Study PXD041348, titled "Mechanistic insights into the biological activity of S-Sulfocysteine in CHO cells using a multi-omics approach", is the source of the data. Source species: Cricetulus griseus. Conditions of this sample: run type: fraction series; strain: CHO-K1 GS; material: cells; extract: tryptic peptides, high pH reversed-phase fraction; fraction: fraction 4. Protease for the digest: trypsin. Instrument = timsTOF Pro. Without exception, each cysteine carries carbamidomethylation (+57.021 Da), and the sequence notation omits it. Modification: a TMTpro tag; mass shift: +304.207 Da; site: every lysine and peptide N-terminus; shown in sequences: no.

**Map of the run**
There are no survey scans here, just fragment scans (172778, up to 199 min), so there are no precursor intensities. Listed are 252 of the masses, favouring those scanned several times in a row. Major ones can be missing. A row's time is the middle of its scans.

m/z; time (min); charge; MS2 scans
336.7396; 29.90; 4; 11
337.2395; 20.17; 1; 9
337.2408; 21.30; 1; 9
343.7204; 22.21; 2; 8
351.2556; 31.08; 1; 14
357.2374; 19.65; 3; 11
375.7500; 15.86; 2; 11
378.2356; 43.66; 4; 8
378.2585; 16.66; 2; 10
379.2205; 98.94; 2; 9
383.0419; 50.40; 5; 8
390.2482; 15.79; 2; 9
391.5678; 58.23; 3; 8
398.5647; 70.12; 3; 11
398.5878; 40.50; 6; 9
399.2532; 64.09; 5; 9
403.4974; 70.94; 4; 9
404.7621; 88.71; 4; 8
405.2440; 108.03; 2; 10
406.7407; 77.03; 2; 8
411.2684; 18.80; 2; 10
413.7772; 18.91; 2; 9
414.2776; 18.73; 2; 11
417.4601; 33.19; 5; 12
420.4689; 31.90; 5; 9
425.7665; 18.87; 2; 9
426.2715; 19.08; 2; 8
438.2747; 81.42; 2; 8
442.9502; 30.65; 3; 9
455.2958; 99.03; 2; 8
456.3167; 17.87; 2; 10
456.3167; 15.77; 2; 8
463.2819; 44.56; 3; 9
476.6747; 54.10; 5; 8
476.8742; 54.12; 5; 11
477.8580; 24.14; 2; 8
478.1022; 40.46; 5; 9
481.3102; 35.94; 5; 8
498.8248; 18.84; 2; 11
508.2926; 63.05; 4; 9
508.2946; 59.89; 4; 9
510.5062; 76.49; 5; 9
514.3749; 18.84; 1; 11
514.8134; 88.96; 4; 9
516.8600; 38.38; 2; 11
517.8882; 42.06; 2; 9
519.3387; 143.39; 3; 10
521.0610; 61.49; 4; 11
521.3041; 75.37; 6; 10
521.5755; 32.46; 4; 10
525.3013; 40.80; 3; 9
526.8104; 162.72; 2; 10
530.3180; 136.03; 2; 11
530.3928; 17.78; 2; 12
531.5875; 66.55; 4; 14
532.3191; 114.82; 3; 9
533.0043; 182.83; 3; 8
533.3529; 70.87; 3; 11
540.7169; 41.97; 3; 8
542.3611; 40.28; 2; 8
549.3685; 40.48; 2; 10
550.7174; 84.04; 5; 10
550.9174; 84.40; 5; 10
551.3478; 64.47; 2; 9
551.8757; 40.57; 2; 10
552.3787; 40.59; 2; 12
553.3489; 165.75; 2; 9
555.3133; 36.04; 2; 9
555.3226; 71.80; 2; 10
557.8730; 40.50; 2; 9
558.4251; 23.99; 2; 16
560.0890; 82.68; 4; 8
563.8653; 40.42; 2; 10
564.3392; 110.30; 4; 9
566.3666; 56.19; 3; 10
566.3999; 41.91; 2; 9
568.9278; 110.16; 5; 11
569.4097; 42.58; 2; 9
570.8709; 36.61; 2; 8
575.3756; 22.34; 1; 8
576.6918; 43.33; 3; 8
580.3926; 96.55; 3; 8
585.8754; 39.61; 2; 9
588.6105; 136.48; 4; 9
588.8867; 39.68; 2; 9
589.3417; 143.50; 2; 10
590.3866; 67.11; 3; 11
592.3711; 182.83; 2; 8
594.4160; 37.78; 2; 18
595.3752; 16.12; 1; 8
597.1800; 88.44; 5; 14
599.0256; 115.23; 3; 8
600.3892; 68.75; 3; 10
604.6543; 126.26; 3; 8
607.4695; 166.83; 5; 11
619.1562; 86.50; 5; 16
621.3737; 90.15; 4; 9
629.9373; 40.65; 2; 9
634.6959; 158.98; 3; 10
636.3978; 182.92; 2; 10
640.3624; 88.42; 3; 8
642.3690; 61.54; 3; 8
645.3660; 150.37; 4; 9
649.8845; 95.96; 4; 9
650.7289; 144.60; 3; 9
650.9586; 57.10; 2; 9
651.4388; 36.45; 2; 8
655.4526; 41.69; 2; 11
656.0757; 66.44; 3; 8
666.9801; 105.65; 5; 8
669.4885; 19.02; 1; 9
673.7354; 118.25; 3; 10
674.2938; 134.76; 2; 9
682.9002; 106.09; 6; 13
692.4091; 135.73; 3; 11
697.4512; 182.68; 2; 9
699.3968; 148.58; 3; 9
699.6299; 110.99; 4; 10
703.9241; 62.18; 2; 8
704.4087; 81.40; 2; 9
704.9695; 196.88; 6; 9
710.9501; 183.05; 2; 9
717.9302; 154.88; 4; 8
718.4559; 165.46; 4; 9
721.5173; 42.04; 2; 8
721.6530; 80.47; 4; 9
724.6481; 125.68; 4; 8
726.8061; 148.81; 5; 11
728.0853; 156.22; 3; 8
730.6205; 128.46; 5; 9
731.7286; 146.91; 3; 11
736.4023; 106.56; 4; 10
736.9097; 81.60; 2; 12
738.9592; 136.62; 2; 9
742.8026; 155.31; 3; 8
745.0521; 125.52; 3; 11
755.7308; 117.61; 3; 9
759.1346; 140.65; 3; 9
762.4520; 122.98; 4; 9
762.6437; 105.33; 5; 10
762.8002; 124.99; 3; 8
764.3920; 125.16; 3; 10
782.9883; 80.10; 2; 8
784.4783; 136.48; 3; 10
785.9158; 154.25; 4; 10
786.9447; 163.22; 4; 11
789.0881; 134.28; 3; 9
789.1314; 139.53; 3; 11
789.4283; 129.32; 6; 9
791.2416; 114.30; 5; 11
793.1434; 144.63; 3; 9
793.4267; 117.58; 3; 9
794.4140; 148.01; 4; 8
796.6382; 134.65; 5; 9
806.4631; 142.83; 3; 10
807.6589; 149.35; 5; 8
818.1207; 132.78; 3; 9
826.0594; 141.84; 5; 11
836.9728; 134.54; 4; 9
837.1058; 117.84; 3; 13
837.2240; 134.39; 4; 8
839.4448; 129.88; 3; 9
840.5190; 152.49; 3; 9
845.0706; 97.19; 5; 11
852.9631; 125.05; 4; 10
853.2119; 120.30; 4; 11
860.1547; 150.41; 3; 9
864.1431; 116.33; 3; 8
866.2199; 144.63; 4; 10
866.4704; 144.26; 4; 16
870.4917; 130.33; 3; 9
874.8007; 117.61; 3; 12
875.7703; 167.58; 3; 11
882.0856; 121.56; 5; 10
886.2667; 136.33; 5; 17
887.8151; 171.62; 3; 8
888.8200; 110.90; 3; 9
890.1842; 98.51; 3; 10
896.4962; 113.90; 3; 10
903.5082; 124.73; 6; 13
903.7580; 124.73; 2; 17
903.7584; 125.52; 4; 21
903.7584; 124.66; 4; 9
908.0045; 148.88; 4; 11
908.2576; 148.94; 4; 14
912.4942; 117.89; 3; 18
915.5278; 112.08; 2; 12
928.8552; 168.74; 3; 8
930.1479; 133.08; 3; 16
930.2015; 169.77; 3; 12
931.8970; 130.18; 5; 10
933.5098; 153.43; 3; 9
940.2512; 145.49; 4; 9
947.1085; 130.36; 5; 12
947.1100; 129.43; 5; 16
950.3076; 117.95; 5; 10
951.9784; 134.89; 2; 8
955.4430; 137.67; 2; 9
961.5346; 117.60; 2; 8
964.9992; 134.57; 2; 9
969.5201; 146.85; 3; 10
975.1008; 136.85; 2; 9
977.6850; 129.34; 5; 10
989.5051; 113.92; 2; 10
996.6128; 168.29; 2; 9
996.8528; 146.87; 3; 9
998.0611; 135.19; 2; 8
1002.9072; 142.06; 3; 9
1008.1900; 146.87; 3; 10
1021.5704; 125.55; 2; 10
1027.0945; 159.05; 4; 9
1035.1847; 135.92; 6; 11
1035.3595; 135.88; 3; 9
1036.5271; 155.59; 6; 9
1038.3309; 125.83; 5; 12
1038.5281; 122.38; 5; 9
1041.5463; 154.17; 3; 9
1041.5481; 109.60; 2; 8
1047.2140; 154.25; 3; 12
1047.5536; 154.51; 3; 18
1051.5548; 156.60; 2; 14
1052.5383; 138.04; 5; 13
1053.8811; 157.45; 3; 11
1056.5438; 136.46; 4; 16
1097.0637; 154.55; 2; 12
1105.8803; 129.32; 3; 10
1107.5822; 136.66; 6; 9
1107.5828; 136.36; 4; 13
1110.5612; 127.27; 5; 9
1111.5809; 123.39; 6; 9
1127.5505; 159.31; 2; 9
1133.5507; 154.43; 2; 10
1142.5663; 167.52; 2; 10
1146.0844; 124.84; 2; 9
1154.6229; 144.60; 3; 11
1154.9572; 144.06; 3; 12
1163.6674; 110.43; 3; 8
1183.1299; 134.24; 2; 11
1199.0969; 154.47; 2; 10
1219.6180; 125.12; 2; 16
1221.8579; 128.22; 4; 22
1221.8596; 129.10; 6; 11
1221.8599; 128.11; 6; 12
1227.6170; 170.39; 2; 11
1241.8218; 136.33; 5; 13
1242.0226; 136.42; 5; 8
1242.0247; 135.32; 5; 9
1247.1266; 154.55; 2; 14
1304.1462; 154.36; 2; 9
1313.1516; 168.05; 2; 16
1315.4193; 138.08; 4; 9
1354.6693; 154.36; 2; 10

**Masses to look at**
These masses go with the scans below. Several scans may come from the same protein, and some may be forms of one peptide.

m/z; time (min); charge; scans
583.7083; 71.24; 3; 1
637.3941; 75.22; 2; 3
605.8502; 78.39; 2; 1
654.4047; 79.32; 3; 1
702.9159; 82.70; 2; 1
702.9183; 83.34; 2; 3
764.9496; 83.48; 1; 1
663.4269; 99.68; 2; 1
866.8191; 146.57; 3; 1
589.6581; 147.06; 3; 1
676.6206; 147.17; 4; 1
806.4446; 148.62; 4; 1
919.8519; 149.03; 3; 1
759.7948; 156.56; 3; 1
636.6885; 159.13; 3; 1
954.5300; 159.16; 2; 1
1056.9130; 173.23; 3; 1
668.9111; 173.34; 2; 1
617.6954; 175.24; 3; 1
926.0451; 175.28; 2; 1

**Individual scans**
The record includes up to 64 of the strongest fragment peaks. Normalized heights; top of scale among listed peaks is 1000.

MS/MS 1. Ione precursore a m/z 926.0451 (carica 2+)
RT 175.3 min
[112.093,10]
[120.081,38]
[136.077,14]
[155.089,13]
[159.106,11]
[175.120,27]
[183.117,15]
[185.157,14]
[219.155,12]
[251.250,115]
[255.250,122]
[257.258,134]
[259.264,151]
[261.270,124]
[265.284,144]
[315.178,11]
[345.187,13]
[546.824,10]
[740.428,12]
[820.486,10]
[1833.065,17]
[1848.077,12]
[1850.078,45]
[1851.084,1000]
Peptide matches:
  VQSILVNIFGGIMR (0.60)
Ions assigned: 120.081 immonium F, 175.120 y1, 1851.084 precursor

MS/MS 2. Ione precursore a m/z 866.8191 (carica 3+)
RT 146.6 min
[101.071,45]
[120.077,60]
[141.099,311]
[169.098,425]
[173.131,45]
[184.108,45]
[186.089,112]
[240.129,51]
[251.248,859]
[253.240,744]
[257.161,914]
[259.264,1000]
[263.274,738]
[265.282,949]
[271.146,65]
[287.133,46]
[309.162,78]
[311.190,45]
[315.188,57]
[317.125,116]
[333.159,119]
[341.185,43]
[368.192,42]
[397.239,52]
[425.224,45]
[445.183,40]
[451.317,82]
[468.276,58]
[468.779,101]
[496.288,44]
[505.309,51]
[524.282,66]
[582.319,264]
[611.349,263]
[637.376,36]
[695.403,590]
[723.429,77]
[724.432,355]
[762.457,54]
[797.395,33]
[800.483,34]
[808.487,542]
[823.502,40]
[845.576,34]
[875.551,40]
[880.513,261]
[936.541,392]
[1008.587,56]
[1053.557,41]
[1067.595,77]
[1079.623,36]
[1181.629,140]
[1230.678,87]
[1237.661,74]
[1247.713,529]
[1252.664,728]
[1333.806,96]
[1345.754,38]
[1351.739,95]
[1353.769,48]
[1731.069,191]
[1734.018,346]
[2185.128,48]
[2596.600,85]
Peptide matches:
  YNILQMNAVPAAQGVLCK (0.99)
Ions assigned: 101.071 immonium Q, 317.125 MNA internal, 368.192 PAAQ internal, 445.183 QMNA internal, 451.317 y1, 468.276 b1, 524.282 PAAQGV internal, 582.319 b2, 611.349 y2, 695.403 b3, 724.432 y3, 808.487 b4, 823.502 y4, 936.541 b5, 1008.587 y6, 1067.595 b6, 1079.623 y7, 1181.629 b7, 1230.678 y9-NH3, 1247.713 y9, 1252.664 b8, 1351.739 b9

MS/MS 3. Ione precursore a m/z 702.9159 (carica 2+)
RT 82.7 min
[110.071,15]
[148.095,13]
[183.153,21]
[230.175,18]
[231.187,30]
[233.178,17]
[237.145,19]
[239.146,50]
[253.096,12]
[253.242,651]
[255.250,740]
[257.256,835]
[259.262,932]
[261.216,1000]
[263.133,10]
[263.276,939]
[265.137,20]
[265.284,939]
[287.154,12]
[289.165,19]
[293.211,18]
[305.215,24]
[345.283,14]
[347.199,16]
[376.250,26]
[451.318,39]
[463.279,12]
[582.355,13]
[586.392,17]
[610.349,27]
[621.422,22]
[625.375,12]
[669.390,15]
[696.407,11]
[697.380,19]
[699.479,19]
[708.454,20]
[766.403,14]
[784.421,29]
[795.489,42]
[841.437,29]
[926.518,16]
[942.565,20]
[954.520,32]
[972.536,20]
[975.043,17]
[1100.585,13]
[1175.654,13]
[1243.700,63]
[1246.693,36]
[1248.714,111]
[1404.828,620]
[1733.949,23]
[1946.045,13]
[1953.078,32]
Peptide matches:
  GTFSSGLK (0.90)
Ions assigned: 305.215 intact tag, 451.318 y1, 463.279 b2, 582.355 a3, 610.349 b3, 621.422 y3, 669.390 a4, 697.380 b4, 708.454 y4, 766.403 b5-H2O, 784.421 b5, 795.489 y5, 841.437 b6, 926.518 a7, 942.565 y6, 954.520 b7, 1404.828 precursor

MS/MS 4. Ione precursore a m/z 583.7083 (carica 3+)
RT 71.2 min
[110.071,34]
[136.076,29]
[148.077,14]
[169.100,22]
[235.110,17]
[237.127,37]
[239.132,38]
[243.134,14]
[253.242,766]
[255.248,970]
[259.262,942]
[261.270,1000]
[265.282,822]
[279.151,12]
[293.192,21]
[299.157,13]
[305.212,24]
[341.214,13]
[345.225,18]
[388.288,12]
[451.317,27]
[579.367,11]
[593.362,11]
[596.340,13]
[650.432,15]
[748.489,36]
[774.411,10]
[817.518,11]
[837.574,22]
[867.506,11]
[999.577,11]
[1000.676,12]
Peptide matches: none found

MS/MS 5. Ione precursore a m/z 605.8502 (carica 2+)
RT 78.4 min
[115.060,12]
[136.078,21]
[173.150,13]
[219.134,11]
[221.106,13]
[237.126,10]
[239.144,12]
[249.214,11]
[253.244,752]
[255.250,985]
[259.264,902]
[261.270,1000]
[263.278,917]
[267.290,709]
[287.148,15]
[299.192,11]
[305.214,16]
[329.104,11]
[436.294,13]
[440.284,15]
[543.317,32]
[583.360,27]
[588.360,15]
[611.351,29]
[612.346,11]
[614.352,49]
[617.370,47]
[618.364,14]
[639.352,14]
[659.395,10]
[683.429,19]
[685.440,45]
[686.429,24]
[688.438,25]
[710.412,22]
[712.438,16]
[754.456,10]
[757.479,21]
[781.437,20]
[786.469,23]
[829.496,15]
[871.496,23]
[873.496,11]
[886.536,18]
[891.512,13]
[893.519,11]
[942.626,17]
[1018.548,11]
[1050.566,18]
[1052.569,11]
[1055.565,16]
Peptide matches: no peptide assigned

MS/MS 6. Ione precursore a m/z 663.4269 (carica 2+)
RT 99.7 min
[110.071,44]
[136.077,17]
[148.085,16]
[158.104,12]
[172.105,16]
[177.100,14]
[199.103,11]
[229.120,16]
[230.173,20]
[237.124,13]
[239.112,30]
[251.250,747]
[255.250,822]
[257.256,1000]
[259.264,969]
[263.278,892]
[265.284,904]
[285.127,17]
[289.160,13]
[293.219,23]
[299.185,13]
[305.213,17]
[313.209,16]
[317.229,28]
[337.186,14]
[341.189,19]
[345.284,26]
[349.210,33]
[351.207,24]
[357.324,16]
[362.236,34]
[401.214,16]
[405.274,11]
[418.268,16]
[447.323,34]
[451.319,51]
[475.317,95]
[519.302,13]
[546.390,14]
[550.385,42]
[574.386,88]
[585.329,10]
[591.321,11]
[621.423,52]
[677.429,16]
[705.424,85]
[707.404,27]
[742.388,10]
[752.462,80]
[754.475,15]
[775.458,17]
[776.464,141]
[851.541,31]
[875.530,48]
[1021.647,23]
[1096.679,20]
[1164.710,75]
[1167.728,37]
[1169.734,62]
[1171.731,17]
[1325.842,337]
Peptide matches:
  GIVMAVK (0.90)
Ions assigned: 305.213 intact tag, 362.236 b1, 447.323 a2, 451.319 y1, 475.317 b2, 546.390 a3, 550.385 y2, 574.386 b3, 621.423 y3, 677.429 a4, 705.424 b4, 752.462 y4, 776.464 b5, 851.541 y5, 875.530 b6, 1325.842 precursor

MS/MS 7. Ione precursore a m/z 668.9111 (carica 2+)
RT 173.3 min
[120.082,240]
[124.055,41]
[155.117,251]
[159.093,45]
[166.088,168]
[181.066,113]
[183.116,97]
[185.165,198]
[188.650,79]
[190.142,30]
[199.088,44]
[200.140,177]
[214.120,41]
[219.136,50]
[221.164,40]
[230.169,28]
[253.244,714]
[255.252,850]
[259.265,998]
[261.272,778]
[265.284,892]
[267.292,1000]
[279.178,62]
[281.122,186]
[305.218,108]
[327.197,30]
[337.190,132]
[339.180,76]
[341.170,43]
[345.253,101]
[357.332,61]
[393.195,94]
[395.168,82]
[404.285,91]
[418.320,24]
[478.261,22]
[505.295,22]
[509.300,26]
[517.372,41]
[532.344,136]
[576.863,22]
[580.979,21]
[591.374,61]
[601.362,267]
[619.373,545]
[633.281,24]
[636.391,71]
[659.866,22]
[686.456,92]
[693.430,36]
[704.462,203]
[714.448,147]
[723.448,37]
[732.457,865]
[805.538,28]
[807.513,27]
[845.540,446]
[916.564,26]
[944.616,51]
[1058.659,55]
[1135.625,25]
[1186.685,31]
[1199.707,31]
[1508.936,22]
Peptide matches:
  VQSILVNIF (0.99)
Ions assigned: 120.082 immonium F, 166.088 y1, 305.218 intact tag, 404.285 b1, 532.344 b2, 591.374 a3, 601.362 b3-H2O, 619.373 b3, 704.462 a4, 714.448 b4-H2O, 732.457 b4, 845.540 b5, 944.616 b6, 1058.659 b7

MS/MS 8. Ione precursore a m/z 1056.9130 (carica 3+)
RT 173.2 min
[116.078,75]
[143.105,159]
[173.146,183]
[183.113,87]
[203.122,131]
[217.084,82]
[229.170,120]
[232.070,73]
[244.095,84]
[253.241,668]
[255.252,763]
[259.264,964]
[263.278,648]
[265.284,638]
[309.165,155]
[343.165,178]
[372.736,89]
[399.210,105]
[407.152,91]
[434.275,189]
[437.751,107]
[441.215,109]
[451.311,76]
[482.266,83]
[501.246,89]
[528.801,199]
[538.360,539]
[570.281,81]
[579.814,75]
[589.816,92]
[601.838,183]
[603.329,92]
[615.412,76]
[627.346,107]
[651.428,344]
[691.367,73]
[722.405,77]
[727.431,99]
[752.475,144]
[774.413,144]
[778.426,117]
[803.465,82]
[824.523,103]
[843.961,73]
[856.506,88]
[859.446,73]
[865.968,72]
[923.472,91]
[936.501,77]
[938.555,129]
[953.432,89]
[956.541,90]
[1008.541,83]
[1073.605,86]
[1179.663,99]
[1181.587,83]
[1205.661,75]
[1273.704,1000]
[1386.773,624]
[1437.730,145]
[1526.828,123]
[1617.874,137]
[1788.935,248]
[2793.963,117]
Peptide matches:
  EPTIESLQALCALGLAMQDATLSK (0.90)
Ions assigned: 451.311 y1, 538.360 y2, 651.428 y3, 727.431 b4-H2O, 752.475 y4, 938.555 y6, 1273.704 b9, 1386.773 b10, 1617.874 b12

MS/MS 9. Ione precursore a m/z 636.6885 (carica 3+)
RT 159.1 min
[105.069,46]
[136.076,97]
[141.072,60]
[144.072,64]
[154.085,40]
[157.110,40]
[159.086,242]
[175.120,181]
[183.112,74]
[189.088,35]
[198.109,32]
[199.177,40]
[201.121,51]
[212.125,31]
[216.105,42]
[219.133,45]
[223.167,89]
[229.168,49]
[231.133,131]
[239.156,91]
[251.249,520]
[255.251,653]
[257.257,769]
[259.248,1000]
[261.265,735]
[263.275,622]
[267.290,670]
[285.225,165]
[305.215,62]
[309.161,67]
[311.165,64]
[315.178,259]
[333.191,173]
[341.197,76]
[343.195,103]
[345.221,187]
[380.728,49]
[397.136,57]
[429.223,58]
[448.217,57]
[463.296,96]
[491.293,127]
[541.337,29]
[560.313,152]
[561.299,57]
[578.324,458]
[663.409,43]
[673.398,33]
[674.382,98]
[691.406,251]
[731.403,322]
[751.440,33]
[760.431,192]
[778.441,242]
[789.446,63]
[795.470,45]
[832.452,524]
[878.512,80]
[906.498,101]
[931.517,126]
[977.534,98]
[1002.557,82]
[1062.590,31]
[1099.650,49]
Peptide matches:
  WSLSQAVTGLIDTGR (0.99)
Ions assigned: 157.110 y1-H2O, 175.120 y1, 305.215 intact tag, 315.178 y3-H2O, 333.191 y3, 448.217 y4, 463.296 a1, 491.293 b1, 560.313 b2-H2O, 561.299 y5, 578.324 b2, 663.409 a3, 673.398 b3-H2O, 674.382 y6, 691.406 b3, 731.403 y7, 760.431 b4-H2O, 778.441 b4, 832.452 y8, 906.498 b5, 931.517 y9, 977.534 b6, 1002.557 y10

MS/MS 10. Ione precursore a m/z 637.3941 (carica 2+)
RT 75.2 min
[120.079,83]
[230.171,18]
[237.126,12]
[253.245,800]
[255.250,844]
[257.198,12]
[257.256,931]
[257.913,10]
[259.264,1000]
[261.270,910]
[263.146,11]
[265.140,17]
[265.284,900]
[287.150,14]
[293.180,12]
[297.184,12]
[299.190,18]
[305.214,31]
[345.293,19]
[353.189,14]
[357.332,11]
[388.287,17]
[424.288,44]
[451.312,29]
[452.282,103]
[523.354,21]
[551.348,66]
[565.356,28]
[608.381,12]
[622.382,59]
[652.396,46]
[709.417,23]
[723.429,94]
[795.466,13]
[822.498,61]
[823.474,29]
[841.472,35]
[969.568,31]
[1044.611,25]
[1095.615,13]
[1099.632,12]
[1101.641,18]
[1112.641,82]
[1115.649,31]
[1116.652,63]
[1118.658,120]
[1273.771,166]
Peptide matches:
  FLGSGGK (0.90)
Ions assigned: 120.079 immonium F, 305.214 intact tag, 424.288 a1, 451.312 y1, 452.282 b1, 565.356 b2, 622.382 b3, 652.396 y4, 709.417 b4, 795.466 a6, 822.498 y6, 823.474 b6, 1273.771 precursor

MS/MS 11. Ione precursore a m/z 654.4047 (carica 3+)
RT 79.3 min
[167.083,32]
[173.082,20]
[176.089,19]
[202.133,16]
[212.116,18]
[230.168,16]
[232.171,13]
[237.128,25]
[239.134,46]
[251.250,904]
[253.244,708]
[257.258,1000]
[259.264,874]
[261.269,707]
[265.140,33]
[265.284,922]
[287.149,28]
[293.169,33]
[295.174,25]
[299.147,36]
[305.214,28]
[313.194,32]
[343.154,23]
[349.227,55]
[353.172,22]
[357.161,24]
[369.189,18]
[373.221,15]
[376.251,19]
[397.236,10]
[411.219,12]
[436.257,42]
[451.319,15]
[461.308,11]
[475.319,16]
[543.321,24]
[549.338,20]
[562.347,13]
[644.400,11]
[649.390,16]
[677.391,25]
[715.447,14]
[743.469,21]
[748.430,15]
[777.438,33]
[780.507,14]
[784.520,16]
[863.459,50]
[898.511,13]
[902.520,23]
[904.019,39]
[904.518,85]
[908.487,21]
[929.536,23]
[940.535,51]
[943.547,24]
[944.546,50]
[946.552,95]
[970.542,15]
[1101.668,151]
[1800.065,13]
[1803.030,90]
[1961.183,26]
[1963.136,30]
Peptide matches:
  AVSSQMIGKK (0.90)
Ions assigned: 305.214 intact tag, 376.251 b1, 451.319 y1, 475.319 b2, 562.347 b3, 649.390 b4, 777.438 b5, 908.487 b6

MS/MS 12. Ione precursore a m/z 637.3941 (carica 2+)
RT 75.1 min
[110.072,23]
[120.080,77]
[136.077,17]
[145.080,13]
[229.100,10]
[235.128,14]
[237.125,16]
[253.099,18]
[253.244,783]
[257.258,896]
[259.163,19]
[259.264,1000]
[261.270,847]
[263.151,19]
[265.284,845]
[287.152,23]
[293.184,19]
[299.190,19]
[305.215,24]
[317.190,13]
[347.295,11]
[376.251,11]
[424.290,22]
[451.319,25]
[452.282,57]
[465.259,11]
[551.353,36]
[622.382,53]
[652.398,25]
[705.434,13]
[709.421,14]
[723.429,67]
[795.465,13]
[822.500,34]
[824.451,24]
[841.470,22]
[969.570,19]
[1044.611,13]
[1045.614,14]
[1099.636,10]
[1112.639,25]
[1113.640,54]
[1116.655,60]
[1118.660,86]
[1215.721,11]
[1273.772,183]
The same precursor as scan 10 and at about the same time. Shared peaks include that scan's b1, b3, b4, y1, y4 and y6.
Peptide matches:
  FLGSGGK (0.90)
Ions assigned: 120.080 immonium F, 305.215 intact tag, 424.290 a1, 451.319 y1, 452.282 b1, 622.382 b3, 652.398 y4, 709.421 b4, 822.500 y6, 1273.772 precursor

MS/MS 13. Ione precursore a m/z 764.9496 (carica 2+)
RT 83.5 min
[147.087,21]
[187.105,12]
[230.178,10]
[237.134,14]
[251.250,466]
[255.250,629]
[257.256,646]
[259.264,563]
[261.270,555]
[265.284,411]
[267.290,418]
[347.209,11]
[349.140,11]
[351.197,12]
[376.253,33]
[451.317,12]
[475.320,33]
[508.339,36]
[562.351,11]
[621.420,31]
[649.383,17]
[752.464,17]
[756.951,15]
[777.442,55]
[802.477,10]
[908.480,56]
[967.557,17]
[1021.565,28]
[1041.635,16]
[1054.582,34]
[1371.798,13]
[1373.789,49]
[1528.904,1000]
Against scan 11, this peptide measures about 432.31 Da lighter. Shared peaks include scan 11's b1, b2, b3, b4, b5, b6 and y1.
Peptide matches:
  AVSSQMIGK (0.90)
Ions assigned: 376.253 b1, 451.317 y1, 475.320 b2, 508.339 y2, 562.351 b3, 621.420 y3, 649.383 b4, 752.464 y4, 777.442 b5, 908.480 b6, 967.557 y6, 1021.565 b7, 1054.582 y7, 1528.904 precursor

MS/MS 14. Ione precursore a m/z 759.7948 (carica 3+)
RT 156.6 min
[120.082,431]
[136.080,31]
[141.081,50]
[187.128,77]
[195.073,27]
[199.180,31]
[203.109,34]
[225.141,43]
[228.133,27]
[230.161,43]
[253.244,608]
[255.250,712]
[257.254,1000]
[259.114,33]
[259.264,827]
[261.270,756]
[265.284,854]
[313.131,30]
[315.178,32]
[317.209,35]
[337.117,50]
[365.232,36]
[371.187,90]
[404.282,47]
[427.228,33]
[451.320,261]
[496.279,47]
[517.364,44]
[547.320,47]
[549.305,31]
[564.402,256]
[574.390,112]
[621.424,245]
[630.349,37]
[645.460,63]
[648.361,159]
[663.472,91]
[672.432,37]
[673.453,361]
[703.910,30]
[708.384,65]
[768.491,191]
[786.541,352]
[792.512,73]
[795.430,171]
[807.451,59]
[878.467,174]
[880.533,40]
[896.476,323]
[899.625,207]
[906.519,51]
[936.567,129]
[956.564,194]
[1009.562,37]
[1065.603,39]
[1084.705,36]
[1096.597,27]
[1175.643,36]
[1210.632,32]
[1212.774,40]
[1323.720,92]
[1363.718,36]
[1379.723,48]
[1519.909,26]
Peptide matches:
  VLGVLLGQQEGSEVLK (0.99)
Ions assigned: 404.282 b1, 427.228 LGQQ internal, 451.320 y1, 517.364 b2, 564.402 y2, 574.390 b3, 645.460 y3-H2O, 663.472 y3, 673.453 b4, 786.541 b5, 792.512 y4, 899.625 b6, 936.567 y6, 1065.603 y7, 1084.705 b8, 1175.643 y8-H2O, 1212.774 b9

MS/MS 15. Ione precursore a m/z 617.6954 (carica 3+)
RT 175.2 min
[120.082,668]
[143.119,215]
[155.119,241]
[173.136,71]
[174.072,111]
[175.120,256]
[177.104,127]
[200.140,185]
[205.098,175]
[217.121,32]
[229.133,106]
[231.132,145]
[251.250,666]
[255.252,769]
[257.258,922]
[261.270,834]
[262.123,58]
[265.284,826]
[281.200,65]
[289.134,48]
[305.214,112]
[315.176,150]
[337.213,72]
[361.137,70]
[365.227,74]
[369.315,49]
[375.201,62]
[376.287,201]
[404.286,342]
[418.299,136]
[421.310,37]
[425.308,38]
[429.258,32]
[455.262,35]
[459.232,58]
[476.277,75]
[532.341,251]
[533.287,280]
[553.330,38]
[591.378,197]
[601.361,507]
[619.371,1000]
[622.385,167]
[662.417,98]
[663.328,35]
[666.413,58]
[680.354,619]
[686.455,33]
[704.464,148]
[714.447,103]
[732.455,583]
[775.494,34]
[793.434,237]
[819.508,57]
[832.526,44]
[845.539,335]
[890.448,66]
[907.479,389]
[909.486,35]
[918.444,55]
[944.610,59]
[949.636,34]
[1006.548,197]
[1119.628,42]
Against scan 7, the neutral mass is about 514.26 Da heavier. Shared peaks include that scan's b1, b2, b3, b4, b5 and b6. Moved by the same mass: scan 7's y1 to 680.354 (y6 here).
Peptide matches:
  VQSILVNIFGGIMR (0.99)
Ions assigned: 120.082 immonium F, 175.120 y1, 205.098 FG internal, 289.134 y2-NH3, 305.214 intact tag, 375.201 NIF internal, 376.287 a1, 404.286 b1, 459.232 y4-NH3, 532.341 b2, 533.287 y5, 591.378 a3, 601.361 b3-H2O, 619.371 b3, 663.328 y6-NH3, 680.354 y6, 704.464 a4, 714.447 b4-H2O, 732.455 b4, 793.434 y7, 845.539 b5, 890.448 y8-NH3, 907.479 y8, 944.610 b6, 1006.548 y9, 1119.628 y10

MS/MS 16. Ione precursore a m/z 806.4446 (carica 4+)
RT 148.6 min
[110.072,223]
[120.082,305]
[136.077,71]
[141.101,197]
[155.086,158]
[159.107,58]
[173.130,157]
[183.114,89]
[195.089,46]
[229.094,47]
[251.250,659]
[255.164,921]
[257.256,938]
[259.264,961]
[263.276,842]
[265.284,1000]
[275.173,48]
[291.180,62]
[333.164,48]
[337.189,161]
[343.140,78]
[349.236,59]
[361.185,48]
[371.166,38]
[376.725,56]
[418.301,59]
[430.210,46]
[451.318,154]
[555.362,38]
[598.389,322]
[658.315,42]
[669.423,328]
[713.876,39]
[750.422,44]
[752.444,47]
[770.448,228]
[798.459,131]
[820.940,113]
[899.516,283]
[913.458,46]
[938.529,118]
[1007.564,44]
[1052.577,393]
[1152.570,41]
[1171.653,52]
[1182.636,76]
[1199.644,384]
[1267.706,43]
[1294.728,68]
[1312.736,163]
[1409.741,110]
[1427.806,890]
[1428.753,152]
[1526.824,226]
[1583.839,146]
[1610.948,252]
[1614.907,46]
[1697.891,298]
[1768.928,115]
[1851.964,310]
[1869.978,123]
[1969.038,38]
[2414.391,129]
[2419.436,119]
Peptide matches:
  LHGGTPANFLDVGGGATVQQVTEAFK (0.99)
Ions assigned: 110.072 immonium H, 120.082 immonium F, 291.180 y2-NH3²⁺, 376.725 b5-H2O²⁺, 418.301 b1, 430.210 PANF internal, 451.318 y1, 555.362 b2, 598.389 y2, 658.315 PANFLD internal, 669.423 y3, 752.444 b5-H2O, 770.448 b5, 798.459 y4, 820.940 b14²⁺, 899.516 y5, 938.529 b7, 1052.577 b8, 1171.653 a9, 1182.636 b9-NH3, 1199.644 b9, 1294.728 b10-H2O, 1312.736 b10, 1409.741 b11-H2O, 1526.824 b12, 1583.839 b13, 1697.891 b15, 1768.928 b16, 1851.964 b17-H2O, 1869.978 b17, 1969.038 b18

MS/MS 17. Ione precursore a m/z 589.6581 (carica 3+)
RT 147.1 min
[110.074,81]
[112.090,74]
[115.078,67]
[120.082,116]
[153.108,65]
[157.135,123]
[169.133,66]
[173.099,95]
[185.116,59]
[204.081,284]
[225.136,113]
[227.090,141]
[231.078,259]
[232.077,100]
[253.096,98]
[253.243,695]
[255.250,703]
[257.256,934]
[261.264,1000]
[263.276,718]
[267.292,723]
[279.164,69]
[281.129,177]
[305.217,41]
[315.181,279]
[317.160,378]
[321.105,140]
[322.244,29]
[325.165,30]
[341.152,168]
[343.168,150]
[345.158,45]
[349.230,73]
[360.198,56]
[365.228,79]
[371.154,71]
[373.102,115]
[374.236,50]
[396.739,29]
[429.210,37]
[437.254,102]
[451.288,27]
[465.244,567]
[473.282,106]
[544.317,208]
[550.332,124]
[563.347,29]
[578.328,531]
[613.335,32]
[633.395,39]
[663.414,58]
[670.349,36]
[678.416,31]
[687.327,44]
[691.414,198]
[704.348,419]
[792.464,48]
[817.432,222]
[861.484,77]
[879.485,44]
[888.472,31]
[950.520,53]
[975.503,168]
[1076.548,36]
Peptide matches:
  CLLTSAICALQGR (0.99)
Ions assigned: 343.168 y3-NH3, 345.158 AIC internal, 360.198 y3, 437.254 a1, 465.244 b1, 473.282 y4, 544.317 y5, 550.332 a2, 578.328 b2, 663.414 a3, 687.327 y6-NH3, 691.414 b3, 704.348 y6, 792.464 b4, 817.432 y7, 861.484 b5-H2O, 879.485 b5, 888.472 y8, 950.520 b6, 975.503 y9, 1076.548 y10

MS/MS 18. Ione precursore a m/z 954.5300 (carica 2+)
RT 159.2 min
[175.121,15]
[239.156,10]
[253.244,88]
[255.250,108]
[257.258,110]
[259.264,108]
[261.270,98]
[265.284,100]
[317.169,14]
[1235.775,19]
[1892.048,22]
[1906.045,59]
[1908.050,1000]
Peptide matches:
  WSLSQAVTGLIDTGR (0.60)
Ions assigned: 175.121 y1, 1908.050 precursor

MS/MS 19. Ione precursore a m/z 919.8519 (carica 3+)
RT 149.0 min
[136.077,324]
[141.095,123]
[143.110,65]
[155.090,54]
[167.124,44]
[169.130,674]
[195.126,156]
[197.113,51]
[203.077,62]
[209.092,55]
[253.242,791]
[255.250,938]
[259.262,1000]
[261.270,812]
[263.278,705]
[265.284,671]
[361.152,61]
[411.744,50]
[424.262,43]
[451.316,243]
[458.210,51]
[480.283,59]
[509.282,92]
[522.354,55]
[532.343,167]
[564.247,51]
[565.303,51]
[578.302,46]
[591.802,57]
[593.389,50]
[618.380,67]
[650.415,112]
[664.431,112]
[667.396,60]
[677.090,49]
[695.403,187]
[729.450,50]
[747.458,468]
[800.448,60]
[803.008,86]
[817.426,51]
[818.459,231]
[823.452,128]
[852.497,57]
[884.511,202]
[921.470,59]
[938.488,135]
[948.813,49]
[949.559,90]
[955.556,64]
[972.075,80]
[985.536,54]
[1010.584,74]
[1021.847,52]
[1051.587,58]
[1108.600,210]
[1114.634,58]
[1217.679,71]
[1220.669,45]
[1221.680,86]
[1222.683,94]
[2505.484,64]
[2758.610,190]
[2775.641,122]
Peptide matches:
  QVYQDLGIPVLNSAAGYNVK (0.99)
Ions assigned: 136.077 immonium Y, 451.316 y1, 532.343 b2, 664.431 y3, 695.403 b3, 823.452 b4, 884.511 y5, 921.470 b5-NH3, 938.488 b5, 955.556 y6, 1051.587 b6, 1108.600 b7, 1221.680 b8, 1222.683 b8 13C

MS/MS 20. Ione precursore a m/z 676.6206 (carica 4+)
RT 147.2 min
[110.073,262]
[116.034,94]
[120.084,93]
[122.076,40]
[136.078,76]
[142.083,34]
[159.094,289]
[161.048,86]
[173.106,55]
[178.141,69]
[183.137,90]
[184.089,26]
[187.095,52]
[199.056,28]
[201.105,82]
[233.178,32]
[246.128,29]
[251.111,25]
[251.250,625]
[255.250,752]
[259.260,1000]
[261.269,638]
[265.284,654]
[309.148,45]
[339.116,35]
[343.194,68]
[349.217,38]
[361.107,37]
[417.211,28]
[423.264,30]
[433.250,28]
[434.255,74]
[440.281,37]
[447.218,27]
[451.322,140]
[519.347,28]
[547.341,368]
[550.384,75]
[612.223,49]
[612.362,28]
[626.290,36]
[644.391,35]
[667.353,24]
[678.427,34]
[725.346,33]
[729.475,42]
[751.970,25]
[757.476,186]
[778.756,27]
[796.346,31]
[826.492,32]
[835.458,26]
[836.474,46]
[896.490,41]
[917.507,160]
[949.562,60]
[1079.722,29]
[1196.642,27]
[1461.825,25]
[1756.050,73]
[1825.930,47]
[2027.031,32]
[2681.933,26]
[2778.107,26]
Peptide matches:
  EIPLCIAGWCHLAEAQVK (0.99)
Ions assigned: 110.073 immonium H, 159.094 immonium W, 434.255 b1, 451.322 y1, 519.347 a2, 547.341 b2, 550.384 y2, 644.391 b3, 757.476 b4, 917.507 b5, 949.562 y6, 1825.930 b13

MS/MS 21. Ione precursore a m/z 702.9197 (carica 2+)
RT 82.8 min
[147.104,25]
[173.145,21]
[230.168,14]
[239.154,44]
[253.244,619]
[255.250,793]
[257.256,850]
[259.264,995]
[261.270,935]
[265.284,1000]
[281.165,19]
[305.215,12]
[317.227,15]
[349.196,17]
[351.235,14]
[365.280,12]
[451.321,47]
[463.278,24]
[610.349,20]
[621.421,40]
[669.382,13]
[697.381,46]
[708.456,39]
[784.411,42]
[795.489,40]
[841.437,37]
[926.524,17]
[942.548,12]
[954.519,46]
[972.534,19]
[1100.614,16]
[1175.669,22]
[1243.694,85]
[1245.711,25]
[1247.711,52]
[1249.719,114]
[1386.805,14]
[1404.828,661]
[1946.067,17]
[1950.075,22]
The same precursor as scan 3 and at about the same time. Shared peaks include scan 3's b5, b6, b7, y1, y3, y4, y5 and y6.
Peptide matches:
  GTFSSGLK (0.90)
Ions assigned: 305.215 intact tag, 451.321 y1, 463.278 b2, 610.349 b3, 621.421 y3, 669.382 a4, 697.381 b4, 708.456 y4, 784.411 b5, 795.489 y5, 841.437 b6, 926.524 a7, 942.548 y6, 954.519 b7, 1404.828 precursor

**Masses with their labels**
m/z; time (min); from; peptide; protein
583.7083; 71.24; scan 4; unknown; -
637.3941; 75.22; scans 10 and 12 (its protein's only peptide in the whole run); FLGSGGK; Procollagen-lysine,2-oxoglutarate 5-dioxygenase 1-like protein (A0A061IE62) (rests on one peptide)
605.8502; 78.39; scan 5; unknown; -
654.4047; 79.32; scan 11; AVSSQMIGKK; Sucla2
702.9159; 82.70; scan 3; GTFSSGLK; Sucla2
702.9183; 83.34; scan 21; GTFSSGLK; Sucla2
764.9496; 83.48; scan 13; AVSSQMIGK; Sucla2
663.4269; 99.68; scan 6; GIVMAVK; Sucla2
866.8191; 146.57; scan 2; YNILQMNAVPAAQGVLCK; Ttc37
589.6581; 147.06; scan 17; CLLTSAICALQGR; Ttc37
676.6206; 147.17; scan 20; EIPLCIAGWCHLAEAQVK; Ttc37
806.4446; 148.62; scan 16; LHGGTPANFLDVGGGATVQQVTEAFK; Sucla2
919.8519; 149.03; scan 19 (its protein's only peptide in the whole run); QVYQDLGIPVLNSAAGYNVK; Arid4b (rests on one peptide)
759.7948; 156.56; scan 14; VLGVLLGQQEGSEVLK; Ttc37
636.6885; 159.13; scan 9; WSLSQAVTGLIDTGR; Ttc37
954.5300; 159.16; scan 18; WSLSQAVTGLIDTGR (uncertain); Ttc37, if the peptide is right
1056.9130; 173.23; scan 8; EPTIESLQALCALGLAMQDATLSK; Ttc37
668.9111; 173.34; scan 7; VQSILVNIF; Sucla2
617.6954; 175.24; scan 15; VQSILVNIFGGIMR; Sucla2
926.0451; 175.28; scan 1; VQSILVNIFGGIMR (uncertain); Sucla2, if the peptide is right

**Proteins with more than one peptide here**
- Scans 2, 8, 9, 14, 17 and 20: 6 peptides of Superkiller complex protein 3 (Ttc37, G3H761). These scans cover residues 301-318, 739-754, 954-971, 1119-1142, 1161-1173 and 1326-1340 of its 1563 residues. Scan 18 may belong here too.
- Scans 3, 6, 7, 11, 13, 15, 16 and 21: 7 peptides of Succinate--CoA ligase [ADP-forming] subunit beta, mitochondrial (Sucla2, A0A3L7GQL3). These scans cover residues 109-116, 130-139, 337-362, 370-383 and 390-396 of its 463 residues. Scan 1 may belong here too.